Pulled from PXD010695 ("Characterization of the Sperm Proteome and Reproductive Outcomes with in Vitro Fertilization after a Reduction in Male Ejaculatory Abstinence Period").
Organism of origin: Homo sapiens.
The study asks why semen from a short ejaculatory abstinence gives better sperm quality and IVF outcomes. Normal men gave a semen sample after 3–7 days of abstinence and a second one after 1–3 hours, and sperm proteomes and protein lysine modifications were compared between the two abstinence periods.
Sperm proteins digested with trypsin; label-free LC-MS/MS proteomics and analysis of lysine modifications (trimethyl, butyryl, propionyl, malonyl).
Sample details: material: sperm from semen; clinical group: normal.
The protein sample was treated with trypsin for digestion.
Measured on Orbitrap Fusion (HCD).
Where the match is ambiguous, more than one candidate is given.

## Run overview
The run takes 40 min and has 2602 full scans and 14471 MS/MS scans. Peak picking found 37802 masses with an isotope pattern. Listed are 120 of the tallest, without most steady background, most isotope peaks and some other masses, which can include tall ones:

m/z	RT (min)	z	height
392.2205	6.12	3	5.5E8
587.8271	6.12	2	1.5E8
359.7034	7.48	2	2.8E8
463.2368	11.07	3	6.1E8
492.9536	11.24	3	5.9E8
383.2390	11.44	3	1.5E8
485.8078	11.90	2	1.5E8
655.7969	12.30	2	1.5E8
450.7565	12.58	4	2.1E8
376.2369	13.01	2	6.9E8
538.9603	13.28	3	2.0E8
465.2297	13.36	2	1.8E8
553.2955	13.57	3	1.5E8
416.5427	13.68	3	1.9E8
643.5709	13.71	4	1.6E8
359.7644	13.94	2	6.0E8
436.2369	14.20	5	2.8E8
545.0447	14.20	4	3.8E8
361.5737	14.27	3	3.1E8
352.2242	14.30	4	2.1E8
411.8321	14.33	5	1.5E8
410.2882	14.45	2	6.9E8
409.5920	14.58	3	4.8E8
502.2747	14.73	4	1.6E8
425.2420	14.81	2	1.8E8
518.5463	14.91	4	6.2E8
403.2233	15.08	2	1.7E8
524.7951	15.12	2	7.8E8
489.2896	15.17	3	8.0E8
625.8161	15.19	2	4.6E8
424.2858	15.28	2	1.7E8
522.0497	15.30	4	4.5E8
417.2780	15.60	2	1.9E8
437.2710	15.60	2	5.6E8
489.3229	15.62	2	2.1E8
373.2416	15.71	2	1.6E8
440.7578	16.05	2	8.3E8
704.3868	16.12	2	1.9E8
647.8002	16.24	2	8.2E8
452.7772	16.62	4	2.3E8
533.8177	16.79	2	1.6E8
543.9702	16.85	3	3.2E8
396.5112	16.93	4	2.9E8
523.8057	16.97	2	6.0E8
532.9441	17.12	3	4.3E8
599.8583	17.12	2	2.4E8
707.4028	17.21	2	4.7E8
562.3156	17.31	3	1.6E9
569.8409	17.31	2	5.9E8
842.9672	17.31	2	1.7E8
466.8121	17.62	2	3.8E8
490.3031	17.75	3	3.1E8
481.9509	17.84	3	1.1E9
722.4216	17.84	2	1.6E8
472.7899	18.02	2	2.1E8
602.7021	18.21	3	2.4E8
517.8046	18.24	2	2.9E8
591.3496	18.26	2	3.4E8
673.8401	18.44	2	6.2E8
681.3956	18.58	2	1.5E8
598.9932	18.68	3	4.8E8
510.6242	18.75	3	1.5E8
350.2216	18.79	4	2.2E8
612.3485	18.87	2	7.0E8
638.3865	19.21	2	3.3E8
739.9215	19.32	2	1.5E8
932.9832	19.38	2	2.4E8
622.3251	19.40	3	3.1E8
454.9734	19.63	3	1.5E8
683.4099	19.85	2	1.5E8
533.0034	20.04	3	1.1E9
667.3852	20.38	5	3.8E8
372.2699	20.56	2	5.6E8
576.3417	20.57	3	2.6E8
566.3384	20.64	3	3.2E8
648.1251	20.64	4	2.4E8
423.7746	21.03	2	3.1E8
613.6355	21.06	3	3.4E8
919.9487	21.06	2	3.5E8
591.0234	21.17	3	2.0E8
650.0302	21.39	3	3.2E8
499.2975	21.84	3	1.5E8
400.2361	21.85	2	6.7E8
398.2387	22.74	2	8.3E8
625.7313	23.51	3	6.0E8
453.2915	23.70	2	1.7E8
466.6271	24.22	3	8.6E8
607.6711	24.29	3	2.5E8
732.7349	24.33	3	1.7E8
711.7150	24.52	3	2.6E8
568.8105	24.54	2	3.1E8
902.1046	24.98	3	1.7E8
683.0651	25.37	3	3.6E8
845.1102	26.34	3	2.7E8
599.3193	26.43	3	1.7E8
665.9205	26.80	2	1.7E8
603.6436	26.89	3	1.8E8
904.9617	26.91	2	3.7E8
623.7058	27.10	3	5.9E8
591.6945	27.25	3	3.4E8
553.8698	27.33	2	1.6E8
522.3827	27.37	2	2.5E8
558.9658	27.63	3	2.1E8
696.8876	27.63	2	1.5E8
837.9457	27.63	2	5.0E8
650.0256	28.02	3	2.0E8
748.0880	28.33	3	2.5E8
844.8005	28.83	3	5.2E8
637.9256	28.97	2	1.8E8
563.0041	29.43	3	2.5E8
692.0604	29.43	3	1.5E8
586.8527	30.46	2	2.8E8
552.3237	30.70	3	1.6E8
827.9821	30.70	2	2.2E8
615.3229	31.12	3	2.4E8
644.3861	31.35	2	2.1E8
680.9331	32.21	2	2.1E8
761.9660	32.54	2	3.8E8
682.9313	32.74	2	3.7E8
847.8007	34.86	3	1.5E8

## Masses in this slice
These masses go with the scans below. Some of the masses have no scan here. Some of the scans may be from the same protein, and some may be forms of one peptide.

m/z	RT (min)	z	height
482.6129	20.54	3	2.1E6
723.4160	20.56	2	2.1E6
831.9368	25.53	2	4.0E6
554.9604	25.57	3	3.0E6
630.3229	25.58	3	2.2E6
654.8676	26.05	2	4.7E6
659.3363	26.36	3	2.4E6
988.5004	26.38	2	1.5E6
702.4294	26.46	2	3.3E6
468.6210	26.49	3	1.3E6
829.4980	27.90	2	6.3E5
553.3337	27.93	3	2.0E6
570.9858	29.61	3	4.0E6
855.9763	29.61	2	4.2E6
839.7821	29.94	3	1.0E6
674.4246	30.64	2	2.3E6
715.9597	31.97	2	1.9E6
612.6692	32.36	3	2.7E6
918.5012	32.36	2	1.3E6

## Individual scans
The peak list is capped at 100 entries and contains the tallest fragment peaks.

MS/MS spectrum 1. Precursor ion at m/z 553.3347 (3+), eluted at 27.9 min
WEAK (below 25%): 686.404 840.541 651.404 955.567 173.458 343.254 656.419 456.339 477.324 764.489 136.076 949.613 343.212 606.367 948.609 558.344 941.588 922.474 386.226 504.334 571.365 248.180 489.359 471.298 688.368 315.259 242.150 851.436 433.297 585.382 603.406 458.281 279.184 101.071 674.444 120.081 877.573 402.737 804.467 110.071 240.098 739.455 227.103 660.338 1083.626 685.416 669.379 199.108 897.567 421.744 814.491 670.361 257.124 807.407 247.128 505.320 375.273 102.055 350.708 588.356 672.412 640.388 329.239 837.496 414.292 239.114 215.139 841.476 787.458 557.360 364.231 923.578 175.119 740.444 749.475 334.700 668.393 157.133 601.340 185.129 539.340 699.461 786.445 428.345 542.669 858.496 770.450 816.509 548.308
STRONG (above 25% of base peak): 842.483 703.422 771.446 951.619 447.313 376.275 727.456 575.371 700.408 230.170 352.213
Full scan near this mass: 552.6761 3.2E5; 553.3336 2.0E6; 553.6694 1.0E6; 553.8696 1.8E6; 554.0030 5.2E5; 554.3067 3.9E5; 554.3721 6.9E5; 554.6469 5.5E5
What it could be:
1. [TMT6plex]-VELEAALQQAK[TMT6plex] [near certain]
Protein: Keratin, type II cytoskeletal 4 (KRT4, P19013) (or a close relative), a common contaminant
What each peak is:
  376.275 y1 +K[TMT6plex]
  447.313 y2 +A
  575.371 y3 +Q
  816.509 y5 +LQ
  329.239 b1 +[TMT6plex]-V
  458.281 b2 +E
  571.365 b3 +L
  700.408 b4 +E
  771.446 b5 +A
  842.483 b6 +A
  955.567 b7 +L
  1083.626 b8 +Q
  557.360 y3-18
  558.344 y3-17
  685.416 y4-18
  686.404 y4-17
  672.412 a4
  814.491 a6
  157.133 AL-28 internal
  185.129 AL internal
  242.150 LQ internal
  257.124 QQ internal
  101.071 immonium Q
  102.055 immonium E
  230.170 whole tag

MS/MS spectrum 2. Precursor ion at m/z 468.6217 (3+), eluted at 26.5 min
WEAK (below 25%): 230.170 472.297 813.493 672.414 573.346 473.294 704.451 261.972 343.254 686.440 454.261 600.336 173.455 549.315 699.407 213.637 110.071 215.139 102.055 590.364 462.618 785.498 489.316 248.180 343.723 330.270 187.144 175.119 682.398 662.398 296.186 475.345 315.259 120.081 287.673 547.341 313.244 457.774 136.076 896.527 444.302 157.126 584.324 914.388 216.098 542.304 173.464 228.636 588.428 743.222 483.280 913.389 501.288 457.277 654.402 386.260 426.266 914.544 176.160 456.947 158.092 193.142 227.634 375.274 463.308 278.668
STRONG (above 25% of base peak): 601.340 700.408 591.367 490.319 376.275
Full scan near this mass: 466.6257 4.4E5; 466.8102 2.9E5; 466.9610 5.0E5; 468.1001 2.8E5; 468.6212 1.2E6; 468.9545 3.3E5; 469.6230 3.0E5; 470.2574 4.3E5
What it could be:
1. [TMT6plex]-LEEVLTNK[TMT6plex] [near certain]
Protein: Glutathione S-transferase omega-1 (GSTO1, P78417)
What each peak is:
  376.275 y1 +K[TMT6plex]
  490.319 y2 +N
  591.367 y3 +T
  296.186 y3^2+
  704.451 y4 +L
  343.254 b1 +[TMT6plex]-L
  472.297 b2 +E
  601.340 b3 +E
  700.408 b4 +V
  813.493 b5 +L
  914.544 b6 +T
  473.294 y2-17
  287.673 y3-17^2+
  686.440 y4-18
  343.723 y4-18^2+
  682.398 b4-18
  896.527 b6-18
  315.259 a1
  444.302 a2
  573.346 a3
  672.414 a4
  785.498 a5
  462.618 precursor-18^3+
  187.144 LT-28 internal
  215.139 LT internal
  216.098 TN internal
  102.055 immonium E
  230.170 whole tag

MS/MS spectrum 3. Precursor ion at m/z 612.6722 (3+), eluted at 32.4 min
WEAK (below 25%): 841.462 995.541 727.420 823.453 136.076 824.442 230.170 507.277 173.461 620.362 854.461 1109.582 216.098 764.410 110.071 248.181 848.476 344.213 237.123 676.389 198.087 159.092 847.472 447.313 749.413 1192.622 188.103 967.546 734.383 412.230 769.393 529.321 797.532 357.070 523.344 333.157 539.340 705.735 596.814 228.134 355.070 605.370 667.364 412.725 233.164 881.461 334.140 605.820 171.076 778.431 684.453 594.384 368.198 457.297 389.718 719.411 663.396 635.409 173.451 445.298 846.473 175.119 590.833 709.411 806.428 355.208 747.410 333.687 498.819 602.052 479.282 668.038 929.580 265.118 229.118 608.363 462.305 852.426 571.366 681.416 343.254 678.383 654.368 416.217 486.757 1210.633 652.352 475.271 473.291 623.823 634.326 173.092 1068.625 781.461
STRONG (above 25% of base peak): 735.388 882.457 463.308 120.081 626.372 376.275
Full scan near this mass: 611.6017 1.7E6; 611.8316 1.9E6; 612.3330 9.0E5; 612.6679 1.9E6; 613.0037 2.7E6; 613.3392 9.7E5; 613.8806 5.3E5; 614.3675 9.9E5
What it could be:
1. [TMT6plex]-NYLDFINTYSK[TMT6plex] [near certain]
Protein: Dynein axonemal heavy chain 10 (DNAH10, Q8IVF4)
What each peak is:
  376.275 y1 +K[TMT6plex]
  463.308 y2 +S
  626.372 y3 +Y
  727.420 y4 +T
  841.462 y5 +N
  344.213 b1 +[TMT6plex]-N
  507.277 b2 +Y
  620.362 b3 +L
  735.388 b4 +D
  882.457 b5 +F
  995.541 b6 +I
  1109.582 b7 +N
  1210.633 b8 +T
  445.298 y2-18
  608.363 y3-18
  709.411 y4-18
  355.208 y4-18^2+
  823.453 y5-18
  824.442 y5-17
  412.230 y5-18^2+
  412.725 y5-17^2+
  1192.622 b8-18
  479.282 a2
  854.461 a5
  967.546 a6
  188.103 NT-28 internal
  198.087 NT-18 internal
  216.098 NT internal
  228.134 IN internal
  229.118 LD internal
  237.123 TY-28 internal
  265.118 TY internal
  120.081 immonium F
  136.076 immonium Y
  230.170 whole tag

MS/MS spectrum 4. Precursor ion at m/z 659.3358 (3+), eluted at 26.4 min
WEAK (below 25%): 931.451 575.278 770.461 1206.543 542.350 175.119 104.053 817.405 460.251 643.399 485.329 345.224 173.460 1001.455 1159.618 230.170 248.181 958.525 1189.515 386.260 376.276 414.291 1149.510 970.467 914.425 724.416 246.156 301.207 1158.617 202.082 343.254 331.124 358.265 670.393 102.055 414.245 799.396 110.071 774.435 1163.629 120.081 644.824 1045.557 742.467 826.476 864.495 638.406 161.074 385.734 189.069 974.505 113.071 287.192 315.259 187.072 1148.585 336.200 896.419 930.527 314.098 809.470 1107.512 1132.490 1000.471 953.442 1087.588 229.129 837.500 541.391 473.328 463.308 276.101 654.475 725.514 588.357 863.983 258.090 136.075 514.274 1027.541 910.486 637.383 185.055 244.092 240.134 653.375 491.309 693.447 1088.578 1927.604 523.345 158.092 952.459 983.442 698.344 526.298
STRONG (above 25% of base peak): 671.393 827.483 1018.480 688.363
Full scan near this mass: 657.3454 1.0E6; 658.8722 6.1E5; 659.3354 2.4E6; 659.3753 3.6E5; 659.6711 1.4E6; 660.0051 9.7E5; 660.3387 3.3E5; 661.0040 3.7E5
What it could be:
1. [TMT6plex]-ALAGEVGMSNELDDVAR [near certain]
Protein: Dynein axonemal heavy chain 10 (DNAH10, Q8IVF4)
What each peak is:
  175.119 y1 +R
  246.156 y2 +A
  345.224 y3 +V
  460.251 y4 +D
  575.278 y5 +D
  688.363 y6 +L
  817.405 y7 +E
  931.451 y8 +N
  1018.480 y9 +S
  1149.510 y10 +M
  1206.543 y11 +G
  301.207 b1 +[TMT6plex]-A
  414.291 b2 +L
  485.329 b3 +A
  542.350 b4 +G
  671.393 b5 +E
  770.461 b6 +V
  827.483 b7 +G
  958.525 b8 +M
  1045.557 b9 +S
  158.092 y1-17
  229.129 y2-17
  799.396 y7-18
  914.425 y8-17
  1000.471 y9-18
  1001.455 y9-17
  1132.490 y10-17
  1189.515 y11-17
  809.470 b7-18
  1027.541 b9-18
  643.399 a5
  742.467 a6
  930.527 a8
  161.074 GM-28 internal
  187.072 GE internal
  189.069 GM internal
  202.082 SN internal
  244.092 NE internal
  258.090 GMS-18 internal
  276.101 GMS internal
  331.124 SNE internal
  102.055 immonium E
  104.053 immonium M
  230.170 whole tag

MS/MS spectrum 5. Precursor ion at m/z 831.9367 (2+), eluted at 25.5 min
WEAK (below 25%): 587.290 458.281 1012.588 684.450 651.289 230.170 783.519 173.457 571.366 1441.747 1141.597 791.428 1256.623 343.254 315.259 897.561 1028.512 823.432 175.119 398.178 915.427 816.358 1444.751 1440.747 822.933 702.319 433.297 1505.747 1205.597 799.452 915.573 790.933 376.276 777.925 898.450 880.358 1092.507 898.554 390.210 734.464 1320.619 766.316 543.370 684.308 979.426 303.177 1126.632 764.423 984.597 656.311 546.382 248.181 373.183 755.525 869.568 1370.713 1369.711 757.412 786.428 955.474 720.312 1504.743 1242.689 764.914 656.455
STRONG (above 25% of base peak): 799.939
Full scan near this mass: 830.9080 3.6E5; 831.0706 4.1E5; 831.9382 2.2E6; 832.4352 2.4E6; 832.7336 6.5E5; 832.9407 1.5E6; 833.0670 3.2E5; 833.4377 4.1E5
What it could be:
1. [TMT6plex]-IDILVNN[Deamidated]GGM[Oxidation]SQR [near certain]
Protein: Dehydrogenase/reductase SDR family member 7 (DHRS7, Q9Y394)
What each peak is:
  175.119 y1 +R
  303.177 y2 +Q
  390.210 y3 +S
  651.289 y6 +GGM[Oxidation]
  766.316 y7 +N[Deamidated]
  880.358 y8 +N
  979.426 y9 +V
  1092.507 y10 +L
  1205.597 y11 +I
  1320.619 y12 +D
  343.254 b1 +[TMT6plex]-I
  458.281 b2 +D
  571.366 b3 +I
  684.450 b4 +L
  783.519 b5 +V
  897.561 b6 +N
  1012.588 b7 +N[Deamidated]
  1126.632 b9 +GG
  373.183 y3-17
  587.290 y6-64
  702.319 y7-64
  816.358 y8-64
  915.427 y9-64
  1028.512 y10-64
  1141.597 y11-64
  1256.623 y12-64
  315.259 a1
  543.370 a3
  656.455 a4
  755.525 a5
  869.568 a6
  984.597 a7
  799.939 precursor-64^2+
  822.933 precursor-18^2+
  823.432 precursor-17^2+
  230.170 whole tag

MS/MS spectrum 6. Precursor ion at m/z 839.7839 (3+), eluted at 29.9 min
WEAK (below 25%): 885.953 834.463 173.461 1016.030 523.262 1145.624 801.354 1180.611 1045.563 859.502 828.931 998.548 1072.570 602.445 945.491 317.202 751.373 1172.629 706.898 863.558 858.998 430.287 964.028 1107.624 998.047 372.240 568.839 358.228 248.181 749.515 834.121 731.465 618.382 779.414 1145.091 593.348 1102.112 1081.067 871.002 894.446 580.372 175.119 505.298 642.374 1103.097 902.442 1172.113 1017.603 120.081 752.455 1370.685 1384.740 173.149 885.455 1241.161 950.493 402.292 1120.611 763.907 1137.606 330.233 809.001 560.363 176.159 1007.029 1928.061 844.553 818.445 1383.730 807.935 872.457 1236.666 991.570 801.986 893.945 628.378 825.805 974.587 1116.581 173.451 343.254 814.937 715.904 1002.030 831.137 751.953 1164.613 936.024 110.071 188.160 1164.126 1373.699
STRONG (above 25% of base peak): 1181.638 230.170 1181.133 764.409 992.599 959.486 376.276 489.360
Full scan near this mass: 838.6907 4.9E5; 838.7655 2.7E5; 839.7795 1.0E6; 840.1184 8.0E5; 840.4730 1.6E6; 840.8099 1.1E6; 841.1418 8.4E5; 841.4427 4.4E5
What it could be:
1. [TMT6plex]-QFIILGDK[TMT6plex]EVDYDSNFR [very likely]
Protein: Dynein axonemal heavy chain 10 (DNAH10, Q8IVF4)
What each peak is:
  175.119 y1 +R
  523.262 y4 +SNF
  801.354 y6 +YD
  751.373 y10^2+
  893.945 y13^2+ +LGD
  950.493 y14^2+ +I
  1007.029 y15^2+ +I
  358.228 b1 +[TMT6plex]-Q
  505.298 b2 +F
  618.382 b3 +I
  731.465 b4 +I
  844.553 b5 +L
  751.953 b9^2+
  858.998 b11^2+ +VD
  998.047 b13^2+ +YD
  1172.113 b16^2+ +SNF
  330.233 a1
  120.081 immonium F
  230.170 whole tag
  859.502 b11^2+ iso1
  894.446 y13^2+ iso1
  998.548 b13^2+ iso1

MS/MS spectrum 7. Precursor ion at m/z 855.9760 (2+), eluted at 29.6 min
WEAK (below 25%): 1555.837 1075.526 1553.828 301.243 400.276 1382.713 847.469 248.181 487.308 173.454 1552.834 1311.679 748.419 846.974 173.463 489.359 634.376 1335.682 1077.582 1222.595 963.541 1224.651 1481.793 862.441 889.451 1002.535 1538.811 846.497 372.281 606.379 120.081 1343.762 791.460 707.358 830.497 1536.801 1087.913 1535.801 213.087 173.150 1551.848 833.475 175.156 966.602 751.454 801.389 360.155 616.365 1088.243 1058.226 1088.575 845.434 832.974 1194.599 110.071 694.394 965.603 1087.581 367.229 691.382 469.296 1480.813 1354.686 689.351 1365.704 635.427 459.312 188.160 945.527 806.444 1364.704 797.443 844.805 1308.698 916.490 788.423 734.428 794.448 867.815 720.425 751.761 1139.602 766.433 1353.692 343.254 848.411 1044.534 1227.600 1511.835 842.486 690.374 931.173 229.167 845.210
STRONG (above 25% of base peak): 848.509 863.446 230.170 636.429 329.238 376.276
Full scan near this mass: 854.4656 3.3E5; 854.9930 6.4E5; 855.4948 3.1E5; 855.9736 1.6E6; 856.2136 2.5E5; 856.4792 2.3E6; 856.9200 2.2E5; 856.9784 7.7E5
What it could be:
1. [TMT6plex]-VASFNDPDFLK[TMT6plex] [near certain]
Protein: Dynein axonemal heavy chain 10 (DNAH10, Q8IVF4)
What each peak is:
  376.276 y1 +K[TMT6plex]
  489.359 y2 +L
  636.429 y3 +F
  751.454 y4 +D
  848.509 y5 +P
  963.541 y6 +D
  1077.582 y7 +N
  1224.651 y8 +F
  1311.679 y9 +S
  1382.713 y10 +A
  329.238 b1 +[TMT6plex]-V
  400.276 b2 +A
  487.308 b3 +S
  634.376 b4 +F
  748.419 b5 +N
  863.446 b6 +D
  1075.526 b8 +PD
  1222.595 b9 +F
  1335.682 b10 +L
  734.428 y4-17
  830.497 y5-18
  945.527 y6-18
  1364.704 y10-18
  469.296 b3-18
  616.365 b4-18
  845.434 b6-18
  301.243 a1
  372.281 a2
  459.312 a3
  606.379 a4
  720.425 a5
  1194.599 a9
  846.974 precursor-18^2+
  847.469 precursor-17^2+
  213.087 DP internal
  360.155 PDF internal
  120.081 immonium F
  230.170 whole tag
  1365.704 y10-18 iso1

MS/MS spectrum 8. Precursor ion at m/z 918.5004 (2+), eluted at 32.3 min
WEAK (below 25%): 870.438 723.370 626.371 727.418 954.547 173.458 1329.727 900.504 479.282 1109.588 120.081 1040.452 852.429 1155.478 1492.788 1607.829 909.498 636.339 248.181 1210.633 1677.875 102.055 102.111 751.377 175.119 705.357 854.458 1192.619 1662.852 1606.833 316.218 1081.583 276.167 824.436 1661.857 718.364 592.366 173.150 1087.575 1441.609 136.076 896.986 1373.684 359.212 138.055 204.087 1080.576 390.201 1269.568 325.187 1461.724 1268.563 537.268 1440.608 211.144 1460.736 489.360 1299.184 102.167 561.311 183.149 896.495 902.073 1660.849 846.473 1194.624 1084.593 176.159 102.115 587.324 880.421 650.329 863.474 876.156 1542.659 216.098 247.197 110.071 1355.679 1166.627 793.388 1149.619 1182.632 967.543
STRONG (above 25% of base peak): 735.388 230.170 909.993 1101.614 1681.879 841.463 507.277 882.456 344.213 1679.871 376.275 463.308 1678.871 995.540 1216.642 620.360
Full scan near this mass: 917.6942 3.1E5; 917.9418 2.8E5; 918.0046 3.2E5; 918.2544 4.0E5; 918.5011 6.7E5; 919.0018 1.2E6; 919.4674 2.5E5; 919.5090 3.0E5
The same neutral mass as scan 3, at another charge and at about the same time. The peaks in common include scan 3's b6, b7, b8, y1, y2, y3, y4 and y5.
What it could be:
1. [TMT6plex]-NYLDFINTYSK[TMT6plex] [near certain]
Protein: Dynein axonemal heavy chain 10 (DNAH10, Q8IVF4)
What each peak is:
  376.275 y1 +K[TMT6plex]
  463.308 y2 +S
  626.371 y3 +Y
  727.418 y4 +T
  841.463 y5 +N
  954.547 y6 +I
  1101.614 y7 +F
  1216.642 y8 +D
  1329.727 y9 +L
  1492.788 y10 +Y
  344.213 b1 +[TMT6plex]-N
  507.277 b2 +Y
  620.360 b3 +L
  735.388 b4 +D
  882.456 b5 +F
  995.540 b6 +I
  1109.588 b7 +N
  1210.633 b8 +T
  1373.684 b9 +Y
  1460.736 b10 +S
  824.436 y5-17
  1084.593 y7-17
  718.364 b4-17
  1192.619 b8-18
  1355.679 b9-18
  316.218 a1
  479.282 a2
  592.366 a3
  854.458 a5
  967.543 a6
  1081.583 a7
  1182.632 a8
  909.498 precursor-18^2+
  909.993 precursor-17^2+
  216.098 NT internal
  120.081 immonium F
  136.076 immonium Y
  230.170 whole tag

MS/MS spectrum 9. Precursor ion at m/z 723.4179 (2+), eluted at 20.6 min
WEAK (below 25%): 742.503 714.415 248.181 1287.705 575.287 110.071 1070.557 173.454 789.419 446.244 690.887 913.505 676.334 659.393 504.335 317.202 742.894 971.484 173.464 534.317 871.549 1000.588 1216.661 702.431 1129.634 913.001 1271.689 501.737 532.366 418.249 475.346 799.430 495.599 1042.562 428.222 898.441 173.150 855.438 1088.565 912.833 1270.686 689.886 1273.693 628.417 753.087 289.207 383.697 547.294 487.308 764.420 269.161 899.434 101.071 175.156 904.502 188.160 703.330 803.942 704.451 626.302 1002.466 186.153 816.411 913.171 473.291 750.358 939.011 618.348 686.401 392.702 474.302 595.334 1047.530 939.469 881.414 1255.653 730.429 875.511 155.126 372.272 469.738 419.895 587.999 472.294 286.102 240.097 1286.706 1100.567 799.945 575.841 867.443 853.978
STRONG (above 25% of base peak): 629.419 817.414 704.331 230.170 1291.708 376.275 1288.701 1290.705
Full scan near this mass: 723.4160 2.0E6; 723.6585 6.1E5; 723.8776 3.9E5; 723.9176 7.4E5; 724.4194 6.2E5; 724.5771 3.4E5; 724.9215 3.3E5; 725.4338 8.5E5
What it could be:
1. [TMT6plex]-SEEELPGVK[TMT6plex] [near certain]
Protein: Dynein axonemal heavy chain 10 (DNAH10, Q8IVF4)
What each peak is:
  376.275 y1 +K[TMT6plex]
  475.346 y2 +V
  532.366 y3 +G
  629.419 y4 +P
  742.503 y5 +L
  871.549 y6 +E
  1000.588 y7 +E
  1129.634 y8 +E
  317.202 b1 +[TMT6plex]-S
  446.244 b2 +E
  575.287 b3 +E
  704.331 b4 +E
  817.414 b5 +L
  971.484 b7 +PG
  1070.557 b8 +V
  289.207 a1
  418.249 a2
  547.294 a3
  676.334 a4
  789.419 a5
  1042.562 a8
  714.415 precursor-18^2+
  230.170 whole tag

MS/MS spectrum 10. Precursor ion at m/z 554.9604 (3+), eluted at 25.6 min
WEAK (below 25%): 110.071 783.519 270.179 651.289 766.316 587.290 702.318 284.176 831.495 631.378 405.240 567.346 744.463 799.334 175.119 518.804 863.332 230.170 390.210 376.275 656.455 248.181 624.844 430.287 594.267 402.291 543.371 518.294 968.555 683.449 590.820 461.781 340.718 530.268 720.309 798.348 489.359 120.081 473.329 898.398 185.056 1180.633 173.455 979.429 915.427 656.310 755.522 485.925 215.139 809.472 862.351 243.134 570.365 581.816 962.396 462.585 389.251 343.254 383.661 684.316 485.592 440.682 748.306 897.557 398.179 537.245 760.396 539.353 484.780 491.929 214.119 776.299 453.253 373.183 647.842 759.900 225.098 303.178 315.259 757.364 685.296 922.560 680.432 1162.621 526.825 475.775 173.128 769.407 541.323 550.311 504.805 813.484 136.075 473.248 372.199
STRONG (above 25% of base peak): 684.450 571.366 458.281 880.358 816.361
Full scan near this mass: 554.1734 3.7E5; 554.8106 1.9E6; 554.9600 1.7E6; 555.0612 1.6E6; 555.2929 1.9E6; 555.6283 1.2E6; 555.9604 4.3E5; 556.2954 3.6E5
Same neutral mass as scan 5, at another charge and at about the same time. The peaks in common include that scan's b6, y1, y2, y3, y6, y7, y8 and y9.
What it could be:
1. [TMT6plex]-IDILVNN[Deamidated]GGM[Oxidation]SQR [near certain]
Protein: Dehydrogenase/reductase SDR family member 7 (DHRS7, Q9Y394)
What each peak is:
  175.119 y1 +R
  303.178 y2 +Q
  390.210 y3 +S
  537.245 y4 +M[Oxidation]
  594.267 y5 +G
  651.289 y6 +G
  766.316 y7 +N[Deamidated]
  383.661 y7^2+
  880.358 y8 +N
  440.682 y8^2+
  979.429 y9 +V
  343.254 b1 +[TMT6plex]-I
  458.281 b2 +D
  571.366 b3 +I
  684.450 b4 +L
  783.519 b5 +V
  897.557 b6 +N
  372.199 y3-18
  373.183 y3-17
  473.248 y4-64
  530.268 y5-64
  587.290 y6-64
  702.318 y7-64
  748.306 y7-18
  816.361 y8-64
  862.351 y8-18
  863.332 y8-17
  915.427 y9-64
  962.396 y9-17
  315.259 a1
  430.287 a2
  543.371 a3
  656.455 a4
  755.522 a5
  214.119 VN internal
  230.170 whole tag

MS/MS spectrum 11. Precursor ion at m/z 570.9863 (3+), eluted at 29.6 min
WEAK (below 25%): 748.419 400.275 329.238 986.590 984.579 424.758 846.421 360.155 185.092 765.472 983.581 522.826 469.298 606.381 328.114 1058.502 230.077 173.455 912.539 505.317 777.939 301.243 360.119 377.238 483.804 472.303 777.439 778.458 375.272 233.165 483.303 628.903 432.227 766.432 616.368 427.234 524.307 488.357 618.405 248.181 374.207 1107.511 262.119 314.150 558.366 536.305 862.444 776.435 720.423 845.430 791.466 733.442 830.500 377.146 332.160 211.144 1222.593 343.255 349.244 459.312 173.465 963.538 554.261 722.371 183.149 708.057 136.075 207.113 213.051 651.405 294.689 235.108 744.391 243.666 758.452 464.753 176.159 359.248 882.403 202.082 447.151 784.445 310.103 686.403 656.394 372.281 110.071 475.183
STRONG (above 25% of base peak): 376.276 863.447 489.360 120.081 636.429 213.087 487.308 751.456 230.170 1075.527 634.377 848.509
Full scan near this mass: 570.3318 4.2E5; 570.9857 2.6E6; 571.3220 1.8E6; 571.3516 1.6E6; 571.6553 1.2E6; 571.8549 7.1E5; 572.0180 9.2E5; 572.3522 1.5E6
The same neutral mass as scan 7, at another charge and at about the same time. Shared peaks include scan 7's b8, b9, y1, y2, y3, y4, y5 and y6.
What it could be:
1. [TMT6plex]-VASFNDPDFLK[TMT6plex] [near certain]
Protein: Dynein axonemal heavy chain 10 (DNAH10, Q8IVF4)
What each peak is:
  376.276 y1 +K[TMT6plex]
  489.360 y2 +L
  636.429 y3 +F
  751.456 y4 +D
  848.509 y5 +P
  424.758 y5^2+
  963.538 y6 +D
  329.238 b1 +[TMT6plex]-V
  400.275 b2 +A
  487.308 b3 +S
  634.377 b4 +F
  748.419 b5 +N
  863.447 b6 +D
  1075.527 b8 +PD
  1222.593 b9 +F
  359.248 y1-17
  733.442 y4-18
  830.500 y5-18
  469.298 b3-18
  616.368 b4-18
  845.430 b6-18
  846.421 b6-17
  1058.502 b8-17
  301.243 a1
  372.281 a2
  459.312 a3
  606.381 a4
  720.423 a5
  185.092 DP-28 internal
  202.082 ND-28 internal
  207.113 SF-28 internal
  213.087 DP internal
  230.077 ND internal
  235.108 SF internal
  262.119 FN internal
  328.114 DPD internal
  360.155 PDF internal
  377.146 FND internal
  475.183 DPDF internal
  120.081 immonium F
  230.170 whole tag

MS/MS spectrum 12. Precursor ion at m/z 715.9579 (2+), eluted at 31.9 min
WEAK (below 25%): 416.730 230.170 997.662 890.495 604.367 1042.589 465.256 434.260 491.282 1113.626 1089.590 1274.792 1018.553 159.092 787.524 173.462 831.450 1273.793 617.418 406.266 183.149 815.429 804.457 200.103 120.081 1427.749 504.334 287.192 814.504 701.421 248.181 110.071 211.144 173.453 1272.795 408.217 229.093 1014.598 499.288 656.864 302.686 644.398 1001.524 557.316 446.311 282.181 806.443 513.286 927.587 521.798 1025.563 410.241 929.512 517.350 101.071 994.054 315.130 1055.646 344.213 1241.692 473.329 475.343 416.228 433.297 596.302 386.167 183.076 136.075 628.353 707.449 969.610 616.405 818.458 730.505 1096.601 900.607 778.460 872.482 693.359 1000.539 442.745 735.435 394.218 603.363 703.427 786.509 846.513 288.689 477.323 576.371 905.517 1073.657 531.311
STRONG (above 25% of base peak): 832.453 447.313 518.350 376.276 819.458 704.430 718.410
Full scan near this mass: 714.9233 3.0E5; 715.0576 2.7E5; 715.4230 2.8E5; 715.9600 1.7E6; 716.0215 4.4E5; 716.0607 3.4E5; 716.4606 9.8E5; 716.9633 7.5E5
What it could be:
1. [TMT6plex]-GFPIGILQK[TMT6plex] [near certain]
Protein: Dynein axonemal heavy chain 10 (DNAH10, Q8IVF4)
What each peak is:
  376.276 y1 +K[TMT6plex]
  504.334 y2 +Q
  617.418 y3 +L
  730.505 y4 +I
  787.524 y5 +G
  900.607 y6 +I
  997.662 y7 +P
  287.192 b1 +[TMT6plex]-G
  434.260 b2 +F
  531.311 b3 +P
  644.398 b4 +I
  701.421 b5 +G
  814.504 b6 +I
  927.587 b7 +L
  1055.646 b8 +Q
  406.266 a2
  616.405 a4
  786.509 a6
  707.449 precursor-17^2+
  101.071 immonium Q
  120.081 immonium F
  230.170 whole tag

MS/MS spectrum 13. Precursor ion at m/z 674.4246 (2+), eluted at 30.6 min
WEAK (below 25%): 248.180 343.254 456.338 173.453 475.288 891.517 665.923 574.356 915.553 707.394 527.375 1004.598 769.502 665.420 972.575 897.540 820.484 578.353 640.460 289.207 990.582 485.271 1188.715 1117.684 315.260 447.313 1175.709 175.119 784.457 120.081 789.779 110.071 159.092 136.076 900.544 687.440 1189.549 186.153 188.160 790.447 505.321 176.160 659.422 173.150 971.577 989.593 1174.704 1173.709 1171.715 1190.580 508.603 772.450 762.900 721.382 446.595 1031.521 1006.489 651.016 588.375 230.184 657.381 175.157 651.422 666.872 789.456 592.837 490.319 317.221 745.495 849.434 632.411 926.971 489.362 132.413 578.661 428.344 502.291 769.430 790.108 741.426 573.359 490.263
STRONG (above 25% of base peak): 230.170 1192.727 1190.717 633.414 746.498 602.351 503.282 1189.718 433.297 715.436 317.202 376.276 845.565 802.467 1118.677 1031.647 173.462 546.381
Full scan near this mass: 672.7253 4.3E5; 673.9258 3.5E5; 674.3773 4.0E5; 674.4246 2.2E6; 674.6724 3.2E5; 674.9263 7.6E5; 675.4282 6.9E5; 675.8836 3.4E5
What it could be:
1. [TMT6plex]-SWVISLGK[TMT6plex] [near certain]
Protein: Dynein axonemal heavy chain 10 (DNAH10, Q8IVF4)
What each peak is:
  376.276 y1 +K[TMT6plex]
  433.297 y2 +G
  546.381 y3 +L
  633.414 y4 +S
  746.498 y5 +I
  845.565 y6 +V
  1031.647 y7 +W
  317.202 b1 +[TMT6plex]-S
  503.282 b2 +W
  602.351 b3 +V
  715.436 b4 +I
  802.467 b5 +S
  915.553 b6 +L
  972.575 b7 +G
  485.271 b2-18
  784.457 b5-18
  897.540 b6-18
  289.207 a1
  475.288 a2
  574.356 a3
  687.440 a4
  665.420 precursor-18^2+
  159.092 immonium W
  230.170 whole tag
  665.923 precursor-18^2+ iso1
Another precursor seems to contribute: [TMT6plex]-LIALEMAK[TMT6plex], 2+, precursor 673.93. Ions: y2 447.313, b2 456.338, b3 527.375, y3 578.353, b4 640.460, y4 707.394, b5 769.502, y5 820.484, y6 891.517, b6 900.544, b7 971.577, y7 1004.598

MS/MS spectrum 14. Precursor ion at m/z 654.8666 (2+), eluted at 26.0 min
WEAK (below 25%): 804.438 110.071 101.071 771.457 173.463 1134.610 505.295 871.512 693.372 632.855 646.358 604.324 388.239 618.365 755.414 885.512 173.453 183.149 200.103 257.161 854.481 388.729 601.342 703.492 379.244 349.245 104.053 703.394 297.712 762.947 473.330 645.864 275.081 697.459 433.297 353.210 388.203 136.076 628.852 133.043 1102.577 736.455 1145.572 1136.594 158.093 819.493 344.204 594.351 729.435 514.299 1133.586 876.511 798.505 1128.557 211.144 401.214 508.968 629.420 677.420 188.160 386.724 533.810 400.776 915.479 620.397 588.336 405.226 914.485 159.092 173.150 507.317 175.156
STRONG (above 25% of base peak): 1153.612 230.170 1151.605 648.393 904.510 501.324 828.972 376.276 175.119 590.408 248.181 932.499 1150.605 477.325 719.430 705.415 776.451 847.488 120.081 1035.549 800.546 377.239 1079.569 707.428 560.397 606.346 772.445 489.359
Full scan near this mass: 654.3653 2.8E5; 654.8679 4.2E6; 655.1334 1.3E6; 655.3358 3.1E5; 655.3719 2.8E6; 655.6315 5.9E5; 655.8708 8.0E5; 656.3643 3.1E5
What it could be:
1. [TMT6plex]-FQTVAQMVR [near certain]
Protein: Dynein axonemal heavy chain 10 (DNAH10, Q8IVF4)
What each peak is:
  175.119 y1 +R
  405.226 y3 +MV
  604.324 y5 +AQ
  703.394 y6 +V
  804.438 y7 +T
  932.499 y8 +Q
  377.239 b1 +[TMT6plex]-F
  505.295 b2 +Q
  606.346 b3 +T
  705.415 b4 +V
  776.451 b5 +A
  904.510 b6 +Q
  1035.549 b7 +M
  1134.610 b8 +V
  158.093 y1-17
  257.161 y2-17
  388.203 y3-17
  914.485 y8-18
  915.479 y8-17
  588.336 b3-18
  349.245 a1
  677.420 a4
  876.511 a6
  645.864 precursor-18^2+
  646.358 precursor-17^2+
  101.071 immonium Q
  104.053 immonium M
  120.081 immonium F
  230.170 whole tag

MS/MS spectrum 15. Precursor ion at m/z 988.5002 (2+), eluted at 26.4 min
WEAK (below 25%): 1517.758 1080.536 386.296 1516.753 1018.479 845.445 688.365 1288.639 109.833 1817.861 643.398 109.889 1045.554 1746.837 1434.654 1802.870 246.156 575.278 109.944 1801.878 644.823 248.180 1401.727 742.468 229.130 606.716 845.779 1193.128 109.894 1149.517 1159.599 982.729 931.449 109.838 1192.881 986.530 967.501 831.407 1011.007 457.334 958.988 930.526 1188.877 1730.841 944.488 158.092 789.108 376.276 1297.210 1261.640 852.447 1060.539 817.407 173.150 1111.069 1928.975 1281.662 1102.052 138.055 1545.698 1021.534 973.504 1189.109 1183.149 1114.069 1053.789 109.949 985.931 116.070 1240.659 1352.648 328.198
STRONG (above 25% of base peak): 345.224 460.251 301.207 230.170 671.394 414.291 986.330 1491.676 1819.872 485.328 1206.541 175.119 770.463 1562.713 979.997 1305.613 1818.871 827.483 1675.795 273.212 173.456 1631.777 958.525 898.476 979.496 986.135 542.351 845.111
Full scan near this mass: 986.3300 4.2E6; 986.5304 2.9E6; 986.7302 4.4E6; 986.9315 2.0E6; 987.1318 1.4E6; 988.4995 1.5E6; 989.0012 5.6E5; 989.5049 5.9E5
Same neutral mass as scan 4, at another charge and at about the same time. Shared peaks include scan 4's y4, y5, y6, y7, y8, y9, y10 and y11.
What it could be:
1. [TMT6plex]-ALAGEVGMSNELDDVAR [near certain]
Protein: Dynein axonemal heavy chain 10 (DNAH10, Q8IVF4)
What each peak is:
  175.119 y1 +R
  246.156 y2 +A
  345.224 y3 +V
  460.251 y4 +D
  575.278 y5 +D
  688.365 y6 +L
  817.407 y7 +E
  931.449 y8 +N
  1018.479 y9 +S
  1149.517 y10 +M
  1206.541 y11 +G
  1305.613 y12 +V
  1434.654 y13 +E
  1491.676 y14 +G
  1562.713 y15 +A
  1675.795 y16 +L
  301.207 b1 +[TMT6plex]-A
  414.291 b2 +L
  485.328 b3 +A
  542.351 b4 +G
  671.394 b5 +E
  770.463 b6 +V
  827.483 b7 +G
  958.525 b8 +M
  1045.554 b9 +S
  1159.599 b10 +N
  1288.639 b11 +E
  1401.727 b12 +L
  1516.753 b13 +D
  1631.777 b14 +D
  1730.841 b15 +V
  1801.878 b16 +A
  158.092 y1-17
  229.130 y2-17
  328.198 y3-17
  1545.698 y15-17
  273.212 a1
  386.296 a2
  457.334 a3
  643.398 a5
  742.468 a6
  930.526 a8
  979.496 precursor-18^2+
  979.997 precursor-17^2+
  230.170 whole tag
  1517.758 b13 iso1
  1802.870 b16 iso1

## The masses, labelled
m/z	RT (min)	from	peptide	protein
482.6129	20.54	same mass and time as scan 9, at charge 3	[TMT6plex]-SEEELPGVK[TMT6plex]	DNAH10
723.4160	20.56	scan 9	[TMT6plex]-SEEELPGVK[TMT6plex]	DNAH10
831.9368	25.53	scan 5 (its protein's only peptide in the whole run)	[TMT6plex]-IDILVNN[Deamidated]GGM[Oxidation]SQR	DHRS7 (rests on one peptide)
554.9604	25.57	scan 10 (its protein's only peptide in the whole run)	[TMT6plex]-IDILVNN[Deamidated]GGM[Oxidation]SQR	DHRS7 (rests on one peptide)
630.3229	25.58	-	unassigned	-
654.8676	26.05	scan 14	[TMT6plex]-FQTVAQMVR	DNAH10
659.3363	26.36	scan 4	[TMT6plex]-ALAGEVGMSNELDDVAR	DNAH10
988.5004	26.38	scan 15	[TMT6plex]-ALAGEVGMSNELDDVAR	DNAH10
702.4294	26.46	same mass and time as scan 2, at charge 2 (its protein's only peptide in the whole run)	[TMT6plex]-LEEVLTNK[TMT6plex]	GSTO1 (rests on one peptide)
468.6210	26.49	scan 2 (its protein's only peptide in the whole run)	[TMT6plex]-LEEVLTNK[TMT6plex]	GSTO1 (rests on one peptide)
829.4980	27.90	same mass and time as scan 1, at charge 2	[TMT6plex]-VELEAALQQAK[TMT6plex]	KRT4 (or a close relative), a contaminant
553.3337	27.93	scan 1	[TMT6plex]-VELEAALQQAK[TMT6plex]	KRT4 (or a close relative), a contaminant
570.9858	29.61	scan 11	[TMT6plex]-VASFNDPDFLK[TMT6plex]	DNAH10
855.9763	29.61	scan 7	[TMT6plex]-VASFNDPDFLK[TMT6plex]	DNAH10
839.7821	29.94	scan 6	[TMT6plex]-QFIILGDK[TMT6plex]EVDYDSNFR	DNAH10
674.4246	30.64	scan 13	[TMT6plex]-SWVISLGK[TMT6plex]	DNAH10
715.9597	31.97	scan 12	[TMT6plex]-GFPIGILQK[TMT6plex]	DNAH10
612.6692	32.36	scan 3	[TMT6plex]-NYLDFINTYSK[TMT6plex]	DNAH10
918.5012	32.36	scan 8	[TMT6plex]-NYLDFINTYSK[TMT6plex]	DNAH10

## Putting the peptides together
- Scans 3, 4, 6, 7, 8, 9, 11, 12, 13, 14 and 15: 8 peptides of Dynein axonemal heavy chain 10 (DNAH10, Q8IVF4). These scans cover residues 803-811, 1064-1071, 2674-2682, 3021-3031, 3457-3467, 3507-3523, 3973-3981 and 4259-4275 of its 4471 residues.